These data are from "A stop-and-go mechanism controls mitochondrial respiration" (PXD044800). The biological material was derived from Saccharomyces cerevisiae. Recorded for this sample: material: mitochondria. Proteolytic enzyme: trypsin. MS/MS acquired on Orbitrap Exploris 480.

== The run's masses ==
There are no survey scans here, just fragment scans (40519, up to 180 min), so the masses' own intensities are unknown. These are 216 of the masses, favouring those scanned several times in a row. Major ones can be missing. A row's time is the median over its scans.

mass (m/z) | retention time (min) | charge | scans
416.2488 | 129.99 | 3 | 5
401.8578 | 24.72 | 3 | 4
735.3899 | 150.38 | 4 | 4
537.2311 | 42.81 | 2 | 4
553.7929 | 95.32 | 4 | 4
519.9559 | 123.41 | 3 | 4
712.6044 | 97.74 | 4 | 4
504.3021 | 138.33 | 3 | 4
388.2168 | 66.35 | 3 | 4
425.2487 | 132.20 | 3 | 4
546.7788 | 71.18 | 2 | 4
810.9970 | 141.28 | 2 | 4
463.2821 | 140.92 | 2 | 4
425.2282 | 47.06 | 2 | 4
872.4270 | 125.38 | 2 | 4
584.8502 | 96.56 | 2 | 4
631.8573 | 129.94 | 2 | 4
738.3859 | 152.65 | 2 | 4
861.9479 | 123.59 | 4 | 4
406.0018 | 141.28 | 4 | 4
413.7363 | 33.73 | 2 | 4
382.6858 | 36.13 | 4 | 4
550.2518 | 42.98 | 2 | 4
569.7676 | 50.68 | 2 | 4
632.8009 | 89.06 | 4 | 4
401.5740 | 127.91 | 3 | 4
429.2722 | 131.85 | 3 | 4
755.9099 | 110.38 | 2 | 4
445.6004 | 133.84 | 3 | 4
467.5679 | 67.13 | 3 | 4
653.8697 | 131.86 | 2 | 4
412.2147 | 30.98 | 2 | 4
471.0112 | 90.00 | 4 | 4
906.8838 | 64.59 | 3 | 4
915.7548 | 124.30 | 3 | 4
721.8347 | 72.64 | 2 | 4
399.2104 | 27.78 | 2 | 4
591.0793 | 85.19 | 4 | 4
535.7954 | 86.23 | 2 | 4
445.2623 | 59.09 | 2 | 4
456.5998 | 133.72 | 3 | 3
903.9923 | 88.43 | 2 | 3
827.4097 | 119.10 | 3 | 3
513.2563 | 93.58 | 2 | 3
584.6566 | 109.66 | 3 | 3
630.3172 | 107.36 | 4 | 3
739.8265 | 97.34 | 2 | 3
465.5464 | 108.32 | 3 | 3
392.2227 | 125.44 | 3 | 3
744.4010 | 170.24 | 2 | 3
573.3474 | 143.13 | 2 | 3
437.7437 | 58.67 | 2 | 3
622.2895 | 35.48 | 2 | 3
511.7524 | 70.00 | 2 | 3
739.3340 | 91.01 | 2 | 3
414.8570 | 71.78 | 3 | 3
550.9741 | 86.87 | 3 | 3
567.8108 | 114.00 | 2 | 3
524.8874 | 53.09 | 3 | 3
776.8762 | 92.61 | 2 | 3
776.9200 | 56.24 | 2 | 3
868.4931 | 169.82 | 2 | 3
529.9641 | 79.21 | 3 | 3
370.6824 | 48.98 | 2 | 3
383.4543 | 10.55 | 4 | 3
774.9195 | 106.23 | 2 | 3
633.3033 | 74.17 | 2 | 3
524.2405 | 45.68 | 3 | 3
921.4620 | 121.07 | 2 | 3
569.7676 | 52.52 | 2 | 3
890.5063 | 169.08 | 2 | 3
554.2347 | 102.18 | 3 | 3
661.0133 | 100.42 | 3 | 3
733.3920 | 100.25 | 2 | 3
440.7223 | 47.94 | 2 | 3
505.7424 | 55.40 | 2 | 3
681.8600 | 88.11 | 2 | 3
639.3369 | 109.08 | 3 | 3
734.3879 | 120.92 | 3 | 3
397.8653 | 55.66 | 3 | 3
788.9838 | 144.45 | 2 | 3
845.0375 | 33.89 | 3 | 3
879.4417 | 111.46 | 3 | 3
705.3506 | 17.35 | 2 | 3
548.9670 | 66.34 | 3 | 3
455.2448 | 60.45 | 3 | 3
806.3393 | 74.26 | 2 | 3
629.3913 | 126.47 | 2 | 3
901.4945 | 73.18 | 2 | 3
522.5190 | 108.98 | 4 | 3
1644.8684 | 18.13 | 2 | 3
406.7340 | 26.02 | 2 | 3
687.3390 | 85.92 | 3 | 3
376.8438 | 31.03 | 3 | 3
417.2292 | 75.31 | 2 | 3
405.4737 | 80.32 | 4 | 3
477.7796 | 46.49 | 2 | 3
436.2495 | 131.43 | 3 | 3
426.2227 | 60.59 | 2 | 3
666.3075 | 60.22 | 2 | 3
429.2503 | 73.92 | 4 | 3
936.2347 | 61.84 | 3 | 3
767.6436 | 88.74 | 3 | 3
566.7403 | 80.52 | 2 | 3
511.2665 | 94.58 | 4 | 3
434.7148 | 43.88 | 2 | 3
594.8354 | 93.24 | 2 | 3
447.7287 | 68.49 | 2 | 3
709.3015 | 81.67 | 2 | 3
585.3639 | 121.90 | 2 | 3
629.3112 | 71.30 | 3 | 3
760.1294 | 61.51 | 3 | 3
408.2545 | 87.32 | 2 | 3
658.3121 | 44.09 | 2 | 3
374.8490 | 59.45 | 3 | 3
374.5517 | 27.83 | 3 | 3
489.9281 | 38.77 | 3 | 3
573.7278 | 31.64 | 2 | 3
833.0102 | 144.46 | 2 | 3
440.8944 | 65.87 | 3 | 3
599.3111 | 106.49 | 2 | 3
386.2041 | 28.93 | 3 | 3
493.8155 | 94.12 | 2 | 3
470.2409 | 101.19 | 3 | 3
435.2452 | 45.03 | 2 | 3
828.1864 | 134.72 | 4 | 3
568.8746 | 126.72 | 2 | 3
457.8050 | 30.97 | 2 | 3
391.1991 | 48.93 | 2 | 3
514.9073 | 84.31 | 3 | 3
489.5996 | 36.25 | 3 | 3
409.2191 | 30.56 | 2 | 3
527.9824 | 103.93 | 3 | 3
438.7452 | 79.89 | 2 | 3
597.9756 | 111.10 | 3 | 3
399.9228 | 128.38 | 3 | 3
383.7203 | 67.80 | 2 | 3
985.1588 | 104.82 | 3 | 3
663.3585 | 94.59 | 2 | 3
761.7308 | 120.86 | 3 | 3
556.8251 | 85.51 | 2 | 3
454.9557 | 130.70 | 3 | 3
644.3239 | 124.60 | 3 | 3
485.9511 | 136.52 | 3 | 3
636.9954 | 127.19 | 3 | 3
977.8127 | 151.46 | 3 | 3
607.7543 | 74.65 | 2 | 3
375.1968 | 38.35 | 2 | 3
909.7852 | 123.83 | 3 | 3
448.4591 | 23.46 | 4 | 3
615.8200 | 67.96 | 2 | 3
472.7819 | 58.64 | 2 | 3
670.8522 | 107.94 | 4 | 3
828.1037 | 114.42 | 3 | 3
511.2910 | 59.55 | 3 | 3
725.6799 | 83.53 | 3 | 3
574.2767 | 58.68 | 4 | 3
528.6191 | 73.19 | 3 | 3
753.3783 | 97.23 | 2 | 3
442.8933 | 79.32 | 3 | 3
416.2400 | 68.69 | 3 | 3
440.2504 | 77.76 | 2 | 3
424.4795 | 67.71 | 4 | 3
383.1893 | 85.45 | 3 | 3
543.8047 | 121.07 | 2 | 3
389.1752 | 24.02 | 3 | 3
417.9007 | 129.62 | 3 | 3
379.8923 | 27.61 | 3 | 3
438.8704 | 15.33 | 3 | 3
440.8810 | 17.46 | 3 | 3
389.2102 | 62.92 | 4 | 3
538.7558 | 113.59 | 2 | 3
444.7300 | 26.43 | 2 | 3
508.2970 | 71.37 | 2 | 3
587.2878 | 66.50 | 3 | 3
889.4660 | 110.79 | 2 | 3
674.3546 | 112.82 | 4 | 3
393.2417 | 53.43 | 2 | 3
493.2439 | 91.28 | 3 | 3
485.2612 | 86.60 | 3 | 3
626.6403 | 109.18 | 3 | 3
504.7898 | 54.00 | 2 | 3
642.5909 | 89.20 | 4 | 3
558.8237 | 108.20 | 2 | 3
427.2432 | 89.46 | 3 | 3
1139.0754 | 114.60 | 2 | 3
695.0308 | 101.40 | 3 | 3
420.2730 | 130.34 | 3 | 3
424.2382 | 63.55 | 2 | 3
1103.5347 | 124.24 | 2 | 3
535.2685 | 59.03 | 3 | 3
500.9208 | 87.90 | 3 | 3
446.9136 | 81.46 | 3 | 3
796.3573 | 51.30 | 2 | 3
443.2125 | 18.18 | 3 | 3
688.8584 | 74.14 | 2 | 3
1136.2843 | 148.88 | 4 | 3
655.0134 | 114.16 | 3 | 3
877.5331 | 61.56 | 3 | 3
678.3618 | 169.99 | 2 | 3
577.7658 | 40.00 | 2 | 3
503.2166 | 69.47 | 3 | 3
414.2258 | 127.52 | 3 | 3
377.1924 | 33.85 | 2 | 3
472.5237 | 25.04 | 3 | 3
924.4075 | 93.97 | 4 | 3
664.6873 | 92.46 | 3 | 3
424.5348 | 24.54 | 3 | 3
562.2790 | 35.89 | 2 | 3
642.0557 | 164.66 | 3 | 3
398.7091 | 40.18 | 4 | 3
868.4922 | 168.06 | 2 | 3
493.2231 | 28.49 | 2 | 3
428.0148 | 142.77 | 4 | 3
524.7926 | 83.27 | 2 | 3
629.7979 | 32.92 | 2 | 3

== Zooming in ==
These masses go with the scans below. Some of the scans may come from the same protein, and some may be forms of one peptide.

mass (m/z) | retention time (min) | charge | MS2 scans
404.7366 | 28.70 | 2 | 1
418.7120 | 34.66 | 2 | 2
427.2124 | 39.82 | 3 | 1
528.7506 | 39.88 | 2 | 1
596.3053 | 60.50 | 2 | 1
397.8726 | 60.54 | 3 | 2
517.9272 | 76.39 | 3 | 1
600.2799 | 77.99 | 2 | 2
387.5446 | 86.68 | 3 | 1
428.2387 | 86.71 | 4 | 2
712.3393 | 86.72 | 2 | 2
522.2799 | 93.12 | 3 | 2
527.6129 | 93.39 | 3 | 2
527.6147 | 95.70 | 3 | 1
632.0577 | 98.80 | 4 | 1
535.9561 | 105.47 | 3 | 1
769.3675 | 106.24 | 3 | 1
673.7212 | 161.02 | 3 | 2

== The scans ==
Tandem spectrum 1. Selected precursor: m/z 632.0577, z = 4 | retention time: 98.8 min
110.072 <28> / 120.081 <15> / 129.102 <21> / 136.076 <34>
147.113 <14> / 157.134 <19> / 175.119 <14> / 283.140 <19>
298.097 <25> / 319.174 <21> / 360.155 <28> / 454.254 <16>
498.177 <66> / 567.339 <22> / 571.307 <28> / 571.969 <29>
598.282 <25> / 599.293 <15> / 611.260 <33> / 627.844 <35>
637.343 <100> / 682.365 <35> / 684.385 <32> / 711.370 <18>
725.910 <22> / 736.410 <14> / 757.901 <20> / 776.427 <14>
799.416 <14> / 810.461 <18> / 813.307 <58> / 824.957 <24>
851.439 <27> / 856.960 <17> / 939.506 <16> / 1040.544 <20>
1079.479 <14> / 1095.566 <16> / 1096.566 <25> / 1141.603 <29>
Sequence: HC[Carbamidomethyl]AEISDPTM[Oxidation]LLTTEKDLAHAR (prob. 0.99)
Peak labels: 498.177 b4; 813.307 b7; 627.844 y11++; 682.365 y6; 611.260 b5; 684.385 y12++; 1141.603 y10; 571.307 y10++; 110.072 imm H; 298.097 b2; 824.957 y15-CH4SO++; 567.339 y5; 1040.544 y9; 757.901 y13++; 810.461 y7; 856.960 y15++; 454.254 y4; 939.506 y8; 175.119 y1; 799.416 y14-H2O++

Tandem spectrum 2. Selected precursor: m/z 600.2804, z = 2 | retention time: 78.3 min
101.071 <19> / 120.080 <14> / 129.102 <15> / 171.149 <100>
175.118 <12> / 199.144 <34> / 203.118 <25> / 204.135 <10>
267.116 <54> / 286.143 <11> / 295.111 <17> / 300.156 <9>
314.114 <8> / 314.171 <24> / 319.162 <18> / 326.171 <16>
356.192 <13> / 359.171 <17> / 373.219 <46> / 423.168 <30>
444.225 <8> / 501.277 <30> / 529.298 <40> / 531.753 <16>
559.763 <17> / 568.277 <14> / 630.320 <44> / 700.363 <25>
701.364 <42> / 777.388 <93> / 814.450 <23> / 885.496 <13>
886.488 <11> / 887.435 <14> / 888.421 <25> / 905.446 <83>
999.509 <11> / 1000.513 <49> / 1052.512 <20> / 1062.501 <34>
Sequence: M[Oxidation]FQFEQPTR (prob. 0.99)
Peak labels: 777.388 y6; 905.446 y7; 267.116 a2; 373.219 y3; 630.320 y5; 501.277 y4; 423.168 b3; 888.421 y7-NH3; 1052.512 y8; 101.071 imm Q; 359.171 b3-CH4SO; 295.111 b2; 568.277 parent-CH4SO++; 887.435 y7-H2O; 120.080 imm F; 356.192 y3-NH3; 175.118 y1; 444.225 y7-H2O++

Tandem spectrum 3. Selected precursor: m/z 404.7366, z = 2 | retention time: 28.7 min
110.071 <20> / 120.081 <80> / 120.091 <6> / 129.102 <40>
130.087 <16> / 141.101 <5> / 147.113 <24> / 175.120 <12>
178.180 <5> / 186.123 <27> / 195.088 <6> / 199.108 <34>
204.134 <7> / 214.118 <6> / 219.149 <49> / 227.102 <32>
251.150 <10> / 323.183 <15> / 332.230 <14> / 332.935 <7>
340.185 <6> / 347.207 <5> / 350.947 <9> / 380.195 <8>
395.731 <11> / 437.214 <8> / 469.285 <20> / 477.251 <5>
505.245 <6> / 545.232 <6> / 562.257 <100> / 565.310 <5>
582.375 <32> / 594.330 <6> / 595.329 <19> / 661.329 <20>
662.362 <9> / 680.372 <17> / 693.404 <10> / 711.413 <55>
Sequence: PELHGKK (prob. 0.98)
Peak labels: 711.413 y6; 129.102 y1-H2O; 199.108 a2; 582.375 y5; 227.102 b2; 147.113 y1; 110.071 imm H; 469.285 y4; 130.087 y1-NH3; 323.183 internal HGK; 332.230 y3; 395.731 parent-H2O++; 693.404 y6-H2O; 662.362 b6; 437.214 internal ELHG; 380.195 internal ELH; 340.185 b3; 347.207 y6-H2O++; 477.251 b4

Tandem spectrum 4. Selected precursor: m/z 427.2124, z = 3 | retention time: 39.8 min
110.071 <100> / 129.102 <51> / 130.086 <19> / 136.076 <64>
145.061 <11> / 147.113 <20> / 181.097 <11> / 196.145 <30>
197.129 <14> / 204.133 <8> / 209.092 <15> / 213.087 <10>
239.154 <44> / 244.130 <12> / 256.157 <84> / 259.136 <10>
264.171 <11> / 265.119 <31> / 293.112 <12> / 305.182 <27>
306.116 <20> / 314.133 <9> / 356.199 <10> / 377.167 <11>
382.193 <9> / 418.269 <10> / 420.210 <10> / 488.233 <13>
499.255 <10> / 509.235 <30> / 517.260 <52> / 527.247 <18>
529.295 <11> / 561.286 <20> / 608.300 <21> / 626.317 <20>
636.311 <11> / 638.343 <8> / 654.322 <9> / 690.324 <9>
Sequence: QLD[Dehydrated]STVHPDTGK (prob. 0.40); or QLDST[Dehydrated]VHPDTGK (prob. 0.25); or QLDS[Dehydrated]TVHPDTGK (prob. 0.20)
These differ only in where the modification sits.
Peak labels (best match): 110.071 imm H; 517.260 y5; 129.102 y1-H2O; 509.235 b5-H2O; 305.182 y3; 608.300 b6-H2O; 147.113 y1; 626.317 b6; 130.086 y1-NH3; 527.247 b5; 488.233 b9++; 636.311 y6-H2O; 213.087 internal PD; 499.255 y5-H2O; 259.136 y5++; 420.210 y4; 654.322 y6; 382.193 b7++; 314.133 internal PDT; 204.133 y2

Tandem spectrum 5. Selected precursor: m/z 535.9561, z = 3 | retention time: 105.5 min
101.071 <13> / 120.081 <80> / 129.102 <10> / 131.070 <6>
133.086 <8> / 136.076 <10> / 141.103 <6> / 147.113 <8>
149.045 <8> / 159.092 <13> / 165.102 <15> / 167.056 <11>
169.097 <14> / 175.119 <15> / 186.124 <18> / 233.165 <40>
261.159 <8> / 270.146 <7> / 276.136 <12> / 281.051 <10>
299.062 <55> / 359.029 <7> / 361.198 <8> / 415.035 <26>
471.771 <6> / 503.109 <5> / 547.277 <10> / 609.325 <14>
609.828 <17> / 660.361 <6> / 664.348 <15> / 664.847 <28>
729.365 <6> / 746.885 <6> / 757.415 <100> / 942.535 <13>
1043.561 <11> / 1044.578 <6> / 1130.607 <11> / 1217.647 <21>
Sequence: IFQSSTK[Carbamidomethyl]PLWWR (prob. 0.90)
Peak labels: 757.415 y5; 120.081 imm F; 233.165 a2; 664.847 y10-NH3++; 1217.647 y9; 609.828 y9++ isotope; 664.348 y10-H2O++; 175.119 y1; 609.325 y9++; 101.071 imm Q; 159.092 imm W; 942.535 y6; 276.136 internal FQ; 1130.607 y8; 547.277 y3; 361.198 y2; 261.159 b2; 746.885 y11++; 471.771 y6++; 660.361 y4

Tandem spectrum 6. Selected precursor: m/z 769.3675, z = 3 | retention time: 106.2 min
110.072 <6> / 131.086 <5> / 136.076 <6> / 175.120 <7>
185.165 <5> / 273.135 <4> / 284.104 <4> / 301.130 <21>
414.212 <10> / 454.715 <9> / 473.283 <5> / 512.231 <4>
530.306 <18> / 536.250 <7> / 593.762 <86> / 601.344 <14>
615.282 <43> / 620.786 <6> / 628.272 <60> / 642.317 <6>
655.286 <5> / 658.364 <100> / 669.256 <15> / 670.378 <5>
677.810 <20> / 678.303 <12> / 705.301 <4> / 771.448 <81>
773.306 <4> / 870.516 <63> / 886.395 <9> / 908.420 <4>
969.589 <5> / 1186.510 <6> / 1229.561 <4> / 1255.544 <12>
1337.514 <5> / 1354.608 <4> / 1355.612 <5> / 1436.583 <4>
Sequence: no reliable match

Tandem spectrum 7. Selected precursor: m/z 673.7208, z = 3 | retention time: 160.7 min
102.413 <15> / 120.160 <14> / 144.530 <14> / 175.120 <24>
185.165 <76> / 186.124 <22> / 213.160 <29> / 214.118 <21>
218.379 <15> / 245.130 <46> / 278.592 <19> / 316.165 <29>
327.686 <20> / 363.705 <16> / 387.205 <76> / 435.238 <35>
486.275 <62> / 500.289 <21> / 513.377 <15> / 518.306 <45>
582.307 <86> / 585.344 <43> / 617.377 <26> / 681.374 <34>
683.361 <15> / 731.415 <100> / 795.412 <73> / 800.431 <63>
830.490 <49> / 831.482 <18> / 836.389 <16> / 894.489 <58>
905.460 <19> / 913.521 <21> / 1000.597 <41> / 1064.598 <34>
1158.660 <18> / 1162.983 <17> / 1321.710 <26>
Sequence: LVPFAAVVSAGIVNVFLM[Oxidation]R (prob. 0.99)
Peak labels: 731.415 y6-CH4SO; 582.307 y4; 387.205 internal PFAA; 185.165 a2; 795.412 y6; 894.489 y7; 830.490 y7-CH4SO; 518.306 y4-CH4SO; 1000.597 y9-CH4SO; 435.238 y3; 1064.598 y9; 681.374 y5; 213.160 b2; 316.165 internal PFA; 617.377 y5-CH4SO; 1321.710 y12; 175.120 y1; 1158.660 y11-CH4SO

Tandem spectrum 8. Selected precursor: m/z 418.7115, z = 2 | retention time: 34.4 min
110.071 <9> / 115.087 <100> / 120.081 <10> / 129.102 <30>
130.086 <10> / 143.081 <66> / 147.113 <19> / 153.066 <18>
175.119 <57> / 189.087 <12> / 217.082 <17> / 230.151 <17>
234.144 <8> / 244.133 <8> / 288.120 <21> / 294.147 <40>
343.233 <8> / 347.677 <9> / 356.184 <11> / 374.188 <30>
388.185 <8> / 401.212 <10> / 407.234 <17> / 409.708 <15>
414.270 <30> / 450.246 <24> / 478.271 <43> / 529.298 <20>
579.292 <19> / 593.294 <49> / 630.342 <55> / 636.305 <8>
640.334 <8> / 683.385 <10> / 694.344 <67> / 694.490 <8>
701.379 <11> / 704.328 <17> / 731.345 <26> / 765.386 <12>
Sequence: AATDALM[Oxidation]K (prob. 0.99)
Peak labels: 115.087 a2; 694.344 y6; 143.081 b2; 630.342 y6-CH4SO; 593.294 y5; 478.271 y4; 294.147 y2; 374.188 y7-H2O++; 414.270 y4-CH4SO; 129.102 y1-H2O; 288.120 internal ATD; 529.298 y5-CH4SO; 147.113 y1; 230.151 y2-CH4SO; 407.234 y3; 217.082 internal TD; 409.708 parent-H2O++; 189.087 internal TD-CO; 765.386 y7; 701.379 y7-CH4SO; 130.086 y1-NH3; 347.677 y6++; 343.233 y3-CH4SO; 244.133 b3

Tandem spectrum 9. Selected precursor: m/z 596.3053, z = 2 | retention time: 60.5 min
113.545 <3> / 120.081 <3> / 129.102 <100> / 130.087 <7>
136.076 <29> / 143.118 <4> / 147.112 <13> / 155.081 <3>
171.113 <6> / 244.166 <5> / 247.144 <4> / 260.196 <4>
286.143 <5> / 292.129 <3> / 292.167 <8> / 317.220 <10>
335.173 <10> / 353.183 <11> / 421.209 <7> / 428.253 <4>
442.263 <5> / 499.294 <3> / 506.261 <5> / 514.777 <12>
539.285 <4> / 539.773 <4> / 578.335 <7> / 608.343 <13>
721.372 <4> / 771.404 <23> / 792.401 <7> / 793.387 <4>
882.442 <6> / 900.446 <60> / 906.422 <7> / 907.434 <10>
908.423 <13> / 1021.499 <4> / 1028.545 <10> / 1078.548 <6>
Sequence: YKEYYQGLK (prob. 0.99)
Peak labels: 129.102 y1-H2O; 900.446 y7; 136.076 imm Y; 771.404 y6; 608.343 y5; 147.112 y1; 514.777 y8++; 1028.545 y8; 317.220 y3; 292.167 b2; 130.087 y1-NH3; 421.209 b3; 882.442 y7-H2O; 171.113 internal GL; 506.261 y8-NH3++; 143.118 internal GL-CO; 260.196 y2; 428.253 y4-NH3; 292.129 internal YQ

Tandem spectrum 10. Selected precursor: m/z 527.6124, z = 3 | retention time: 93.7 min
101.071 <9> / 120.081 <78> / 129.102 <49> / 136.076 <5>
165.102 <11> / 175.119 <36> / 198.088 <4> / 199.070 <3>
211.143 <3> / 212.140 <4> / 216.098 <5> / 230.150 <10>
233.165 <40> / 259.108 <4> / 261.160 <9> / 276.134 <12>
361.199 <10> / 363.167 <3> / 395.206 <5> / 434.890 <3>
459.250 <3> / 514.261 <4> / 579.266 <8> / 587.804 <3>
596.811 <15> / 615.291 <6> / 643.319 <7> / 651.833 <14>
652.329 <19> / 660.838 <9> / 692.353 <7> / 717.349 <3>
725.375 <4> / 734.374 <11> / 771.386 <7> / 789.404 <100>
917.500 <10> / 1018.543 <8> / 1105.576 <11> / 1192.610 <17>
Compared with scan 5, the neutral mass is about 25.03 Da lighter. Shared peaks include that scan's b2, y1 and y2. Moved by the same mass, divided by the ion's charge: scan 5's y6 to 917.500, y6++ to 459.250, y8 to 1105.576, y9 to 1192.610, y9++ to 596.811.
Sequence: IFQSSTKPLW[Dioxidation]WR (prob. 0.85)
Peak labels: 789.404 y5; 120.081 imm F; 233.165 a2; 175.119 y1; 652.329 y10-NH3++; 1192.610 y9; 596.811 y9++; 651.833 y10-H2O++; 276.134 internal FQ; 734.374 y11++; 1105.576 y8; 917.500 y6; 361.199 y2; 230.150 internal TK; 101.071 imm Q; 261.160 b2; 660.838 y10++; 1018.543 y7; 579.266 y3; 692.353 y4; 615.291 internal PLW[Dioxidation]W; 216.098 internal QS; 395.206 y5++; 212.140 internal TK-H2O; 725.375 y11-H2O++; 198.088 internal QS-H2O; 211.143 internal PL; 459.250 y6++; 587.804 y9-H2O++; 363.167 internal FQS

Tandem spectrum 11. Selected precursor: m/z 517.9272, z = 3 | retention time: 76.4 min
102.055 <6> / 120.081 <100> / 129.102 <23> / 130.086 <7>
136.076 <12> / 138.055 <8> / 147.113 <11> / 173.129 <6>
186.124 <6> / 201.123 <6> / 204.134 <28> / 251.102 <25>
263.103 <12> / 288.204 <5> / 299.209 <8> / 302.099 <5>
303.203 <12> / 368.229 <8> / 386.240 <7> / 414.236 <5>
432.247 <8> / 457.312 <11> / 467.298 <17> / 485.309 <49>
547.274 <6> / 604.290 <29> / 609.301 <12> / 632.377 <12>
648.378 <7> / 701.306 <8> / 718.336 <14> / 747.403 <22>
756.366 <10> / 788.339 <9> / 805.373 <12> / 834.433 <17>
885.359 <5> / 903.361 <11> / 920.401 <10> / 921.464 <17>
Sequence: KGISVFDSNGDEVGK (prob. 0.99)
Peak labels: 120.081 imm F; 485.309 b5; 604.290 y6; 204.134 y2; 129.102 y1-H2O; 747.403 b7; 467.298 b5-H2O; 834.433 b8; 718.336 y7; 263.103 internal FD; 632.377 b6; 303.203 y3; 805.373 y8; 457.312 a5; 147.113 y1; 903.361 y9-NH3; 920.401 y9; 788.339 y8-NH3; 299.209 b3; 432.247 y4; 368.229 b4-H2O; 701.306 y7-NH3; 130.086 y1-NH3; 386.240 b4; 201.123 internal IS; 547.274 y5; 173.129 internal IS-CO; 102.055 imm E; 186.124 b2; 414.236 y4-H2O; 302.099 internal GDE

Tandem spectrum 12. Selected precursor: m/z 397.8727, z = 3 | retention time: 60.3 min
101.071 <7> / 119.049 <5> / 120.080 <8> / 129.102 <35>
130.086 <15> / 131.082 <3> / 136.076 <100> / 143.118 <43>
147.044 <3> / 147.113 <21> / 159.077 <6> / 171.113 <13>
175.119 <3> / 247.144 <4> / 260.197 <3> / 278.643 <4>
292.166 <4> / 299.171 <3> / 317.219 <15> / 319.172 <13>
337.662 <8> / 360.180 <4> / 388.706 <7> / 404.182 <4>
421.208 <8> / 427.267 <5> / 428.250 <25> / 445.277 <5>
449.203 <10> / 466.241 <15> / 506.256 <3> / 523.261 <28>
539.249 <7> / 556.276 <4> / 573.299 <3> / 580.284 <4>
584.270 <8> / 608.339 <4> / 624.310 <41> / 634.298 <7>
The same neutral mass as scan 9, in a different charge state and at about the same time. Recurring here: that scan's b2, b3, y1, y2, y3 and y5.
Sequence: YKEYYQGLK (prob. 0.99)
Peak labels: 136.076 imm Y; 143.118 internal GL-CO; 129.102 y1-H2O; 428.250 y4-NH3; 147.113 y1; 130.086 y1-NH3; 317.219 y3; 171.113 internal GL; 421.208 b3; 584.270 b4; 101.071 imm Q; 427.267 y4-H2O; 445.277 y4; 404.182 b3-NH3; 292.166 b2; 608.339 y5; 556.276 a4; 506.256 y8-NH3++; 260.197 y2; 299.171 internal QGL

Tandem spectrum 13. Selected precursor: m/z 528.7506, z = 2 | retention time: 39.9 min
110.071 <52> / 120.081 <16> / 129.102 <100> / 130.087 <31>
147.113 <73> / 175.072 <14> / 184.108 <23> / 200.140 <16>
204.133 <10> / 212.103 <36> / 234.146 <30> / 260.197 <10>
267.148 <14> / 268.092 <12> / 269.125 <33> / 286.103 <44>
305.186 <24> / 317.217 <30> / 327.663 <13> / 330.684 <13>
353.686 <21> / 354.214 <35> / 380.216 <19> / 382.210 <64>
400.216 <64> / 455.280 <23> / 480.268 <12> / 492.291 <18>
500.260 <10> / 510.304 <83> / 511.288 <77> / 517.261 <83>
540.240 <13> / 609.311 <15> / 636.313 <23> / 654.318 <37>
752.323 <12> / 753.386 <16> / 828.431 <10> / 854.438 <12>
Sequence: DSTVHPDTGK (prob. 0.99)
Peak labels: 129.102 y1-H2O; 517.261 y5; 147.113 y1; 110.071 imm H; 286.103 b3-H2O; 654.318 y6; 130.087 y1-NH3; 305.186 y3; 636.313 y6-H2O; 753.386 y7; 175.072 a2; 327.663 y6++; 540.240 b5; 854.438 y8; 752.323 b7; 204.133 y2

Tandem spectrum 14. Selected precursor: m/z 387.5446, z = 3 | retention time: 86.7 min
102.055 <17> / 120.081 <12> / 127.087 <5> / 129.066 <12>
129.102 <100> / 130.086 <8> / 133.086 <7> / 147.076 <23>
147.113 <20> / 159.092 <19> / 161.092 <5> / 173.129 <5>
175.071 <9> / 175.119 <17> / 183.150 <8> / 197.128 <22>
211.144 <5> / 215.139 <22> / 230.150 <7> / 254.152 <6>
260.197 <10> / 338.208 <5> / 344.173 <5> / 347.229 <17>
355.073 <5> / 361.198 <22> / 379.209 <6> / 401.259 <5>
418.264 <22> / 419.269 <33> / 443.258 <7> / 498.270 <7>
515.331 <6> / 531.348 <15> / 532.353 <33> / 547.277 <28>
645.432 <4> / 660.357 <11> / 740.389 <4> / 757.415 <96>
Compared with scan 5, this peptide measures about 445.23 Da lighter. The peaks in common include scan 5's y1, y2, y3, y4 and y5.
Sequence: SSTKPLWWR (prob. 0.99)
Peak labels: 757.415 y5; 547.277 y3; 147.076 a2; 361.198 y2; 159.092 imm W; 175.119 y1; 660.357 y4; 175.071 b2; 443.258 y6++; 379.209 y5++; 344.173 y2-NH3; 740.389 y5-NH3

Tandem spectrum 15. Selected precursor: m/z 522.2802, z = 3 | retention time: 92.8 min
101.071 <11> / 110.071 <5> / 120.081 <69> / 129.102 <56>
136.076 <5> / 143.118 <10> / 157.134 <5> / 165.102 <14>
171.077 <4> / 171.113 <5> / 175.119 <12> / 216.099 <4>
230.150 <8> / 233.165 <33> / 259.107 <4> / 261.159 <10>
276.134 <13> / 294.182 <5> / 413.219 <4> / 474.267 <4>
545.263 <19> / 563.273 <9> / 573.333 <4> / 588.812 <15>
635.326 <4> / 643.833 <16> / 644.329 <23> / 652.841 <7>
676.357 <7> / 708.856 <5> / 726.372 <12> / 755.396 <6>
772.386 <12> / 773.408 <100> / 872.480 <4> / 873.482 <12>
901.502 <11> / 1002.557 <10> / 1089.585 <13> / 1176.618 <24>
Sequence: IFQSSTKPLW[Oxidation]WR (prob. 0.35); or IFQSSTKPLWW[Oxidation]R (prob. 0.35)
These differ only in where the modification sits.
Peak labels (best match): 773.408 y5; 120.081 imm F; 233.165 a2; 1176.618 y9; 644.329 y10-NH3++; 545.263 b5-H2O; 643.833 y10-H2O++; 588.812 y9++; 276.134 internal FQ; 1089.585 y8; 175.119 y1; 726.372 y11++; 101.071 imm Q; 901.502 y6; 1002.557 b9; 261.159 b2; 563.273 b5; 230.150 internal TK; 676.357 y4; 652.841 y10++; 413.219 internal PLW[Oxidation]; 216.099 internal QS

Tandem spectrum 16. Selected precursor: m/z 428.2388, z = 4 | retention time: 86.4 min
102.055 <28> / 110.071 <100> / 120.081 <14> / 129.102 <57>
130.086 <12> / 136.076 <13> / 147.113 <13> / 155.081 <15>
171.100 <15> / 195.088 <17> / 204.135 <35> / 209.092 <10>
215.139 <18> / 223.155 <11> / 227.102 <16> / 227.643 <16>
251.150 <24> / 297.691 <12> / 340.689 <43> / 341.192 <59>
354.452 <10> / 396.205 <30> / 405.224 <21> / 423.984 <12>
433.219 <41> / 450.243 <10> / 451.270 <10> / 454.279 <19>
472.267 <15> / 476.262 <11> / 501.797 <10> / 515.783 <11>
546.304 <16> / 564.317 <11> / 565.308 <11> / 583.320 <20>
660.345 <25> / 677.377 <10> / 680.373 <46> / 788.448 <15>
Sequence: [Gln->pyro-Glu]-QAIHLNKLEPELHGK (prob. 0.99)
Peak labels: 110.071 imm H; 341.192 y3; 129.102 y1-H2O; 680.373 y6; 340.689 y6++; 433.219 b4; 204.135 y2; 396.205 y7-H2O++; 102.055 imm E; 660.345 b6; 251.150 internal IH; 405.224 a4; 583.320 y5; 454.279 y4; 195.088 internal HG; 227.102 internal EP; 546.304 b5; 227.643 y4++; 171.100 y3++; 155.081 a2; 472.267 y12+++; 788.448 b7; 147.113 y1; 130.086 y1-NH3; 423.984 parent-NH3++++; 223.155 internal IH-CO; 565.308 y5-H2O; 564.317 b10++; 515.783 b9++; 451.270 b8++; 354.452 y12++++; 209.092 internal EP-H2O

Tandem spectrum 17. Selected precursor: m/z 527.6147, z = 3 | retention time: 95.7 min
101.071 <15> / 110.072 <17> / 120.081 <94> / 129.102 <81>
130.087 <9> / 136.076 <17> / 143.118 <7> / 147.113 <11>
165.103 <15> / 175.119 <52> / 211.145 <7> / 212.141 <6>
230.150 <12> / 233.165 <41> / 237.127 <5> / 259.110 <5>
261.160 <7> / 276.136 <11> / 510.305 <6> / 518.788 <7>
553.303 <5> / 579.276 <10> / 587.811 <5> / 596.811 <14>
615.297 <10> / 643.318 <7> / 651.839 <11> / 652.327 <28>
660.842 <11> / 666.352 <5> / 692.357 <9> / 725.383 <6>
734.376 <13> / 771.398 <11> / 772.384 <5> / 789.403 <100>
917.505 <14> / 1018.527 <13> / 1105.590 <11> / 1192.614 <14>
Sequence: IFQSSTKPLW[Dioxidation]WR (prob. 0.45); or IFQSSTKPLWW[Dioxidation]R (prob. 0.45)
These differ only in where the modification sits.
Peak labels (best match): 789.403 y5; 120.081 imm F; 175.119 y1; 233.165 a2; 652.327 y10-NH3++; 101.071 imm Q; 596.811 y9++; 1192.614 y9; 917.505 y6; 734.376 y11++; 230.150 internal TK; 651.839 y10-H2O++; 1105.590 y8; 660.842 y10++; 276.136 internal FQ; 579.276 y3; 615.297 internal PLW[Dioxidation]W; 692.357 y4; 261.160 b2; 211.145 internal PL; 212.141 internal TK-H2O; 587.811 y9-H2O++; 772.384 y5-NH3; 553.303 y8++

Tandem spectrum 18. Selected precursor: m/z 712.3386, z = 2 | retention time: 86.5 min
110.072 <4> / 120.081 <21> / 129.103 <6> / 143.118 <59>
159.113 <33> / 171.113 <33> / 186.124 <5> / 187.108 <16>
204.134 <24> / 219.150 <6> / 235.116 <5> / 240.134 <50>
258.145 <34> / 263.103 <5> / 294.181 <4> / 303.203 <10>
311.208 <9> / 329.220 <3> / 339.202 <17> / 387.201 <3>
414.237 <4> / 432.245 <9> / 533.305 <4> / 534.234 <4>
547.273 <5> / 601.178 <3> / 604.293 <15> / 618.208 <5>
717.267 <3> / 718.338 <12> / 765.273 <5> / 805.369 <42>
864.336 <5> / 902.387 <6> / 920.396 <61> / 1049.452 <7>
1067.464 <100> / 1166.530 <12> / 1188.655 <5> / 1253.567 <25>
Relative to scan 11, the neutral mass is about 128.10 Da lighter. The peaks in common include that scan's y2, y3, y4, y5, y6, y7, y8 and y9. Shifted by that mass: scan 11's b3 to 171.113 (b2 here), b4 to 258.145 (b3 here).
Sequence: GISVFDSNGDEVGK (prob. 0.99)
Peak labels: 1067.464 y10; 920.396 y9; 143.118 a2; 240.134 b3-H2O; 805.369 y8; 258.145 b3; 171.113 b2; 1253.567 y12; 204.134 y2; 120.081 imm F; 339.202 b4-H2O; 187.108 y2-NH3; 604.293 y6; 718.338 y7; 1166.530 y11; 303.203 y3; 432.245 y4; 1049.452 y10-H2O; 129.103 y1-H2O; 902.387 y9-H2O; 263.103 internal FD; 547.273 y5; 186.124 y2-H2O; 414.237 y4-H2O; 534.234 y10++

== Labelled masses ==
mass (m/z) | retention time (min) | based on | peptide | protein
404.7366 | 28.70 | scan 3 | PELHGKK | FSF1
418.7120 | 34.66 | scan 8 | AATDALM[Oxidation]K | MRPL3
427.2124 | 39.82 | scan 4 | QLD[Dehydrated]STVHPDTGK (site uncertain) | FSF1
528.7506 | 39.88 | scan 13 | DSTVHPDTGK | FSF1
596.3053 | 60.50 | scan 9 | YKEYYQGLK | MRPL3
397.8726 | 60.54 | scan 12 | YKEYYQGLK | MRPL3
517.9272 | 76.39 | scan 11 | KGISVFDSNGDEVGK | FSF1
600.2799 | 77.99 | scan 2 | M[Oxidation]FQFEQPTR | MRPL3
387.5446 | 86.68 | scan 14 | SSTKPLWWR | COX7
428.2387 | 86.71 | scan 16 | [Gln->pyro-Glu]-QAIHLNKLEPELHGK | FSF1
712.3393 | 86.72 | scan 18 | GISVFDSNGDEVGK | FSF1
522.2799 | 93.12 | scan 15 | IFQSSTKPLW[Oxidation]WR (only a guess) | COX7, if the peptide is right
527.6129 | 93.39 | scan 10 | IFQSSTKPLW[Dioxidation]WR | COX7
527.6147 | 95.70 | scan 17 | IFQSSTKPLW[Dioxidation]WR (site uncertain) | COX7
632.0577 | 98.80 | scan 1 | HC[Carbamidomethyl]AEISDPTM[Oxidation]LLTTEKDLAHAR | FSF1
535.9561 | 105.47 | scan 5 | IFQSSTK[Carbamidomethyl]PLWWR | COX7
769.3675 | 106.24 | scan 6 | no label | -
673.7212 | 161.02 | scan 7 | LVPFAAVVSAGIVNVFLM[Oxidation]R | FSF1

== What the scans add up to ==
- Scans 1, 3, 4, 7, 11, 13, 16 and 18: 8 peptides of Sideroflexin FSF1 (FSF1, Q12029). These scans cover residues 27-48, 72-83, 184-202, 208-222 and 296-311 of its 327 residues.
- Scans 2, 8, 9 and 12: 3 peptides of Large ribosomal subunit protein mL44 (MRPL3, P36516). These scans cover residues 73-81, 297-305 and 362-369 of its 390 residues.
- Scans 5, 10, 14 and 17: 2 peptides of Cytochrome c oxidase subunit 7, mitochondrial (COX7, P10174). These scans cover residues 11-22 of its 60 residues. Scan 15 may belong here too.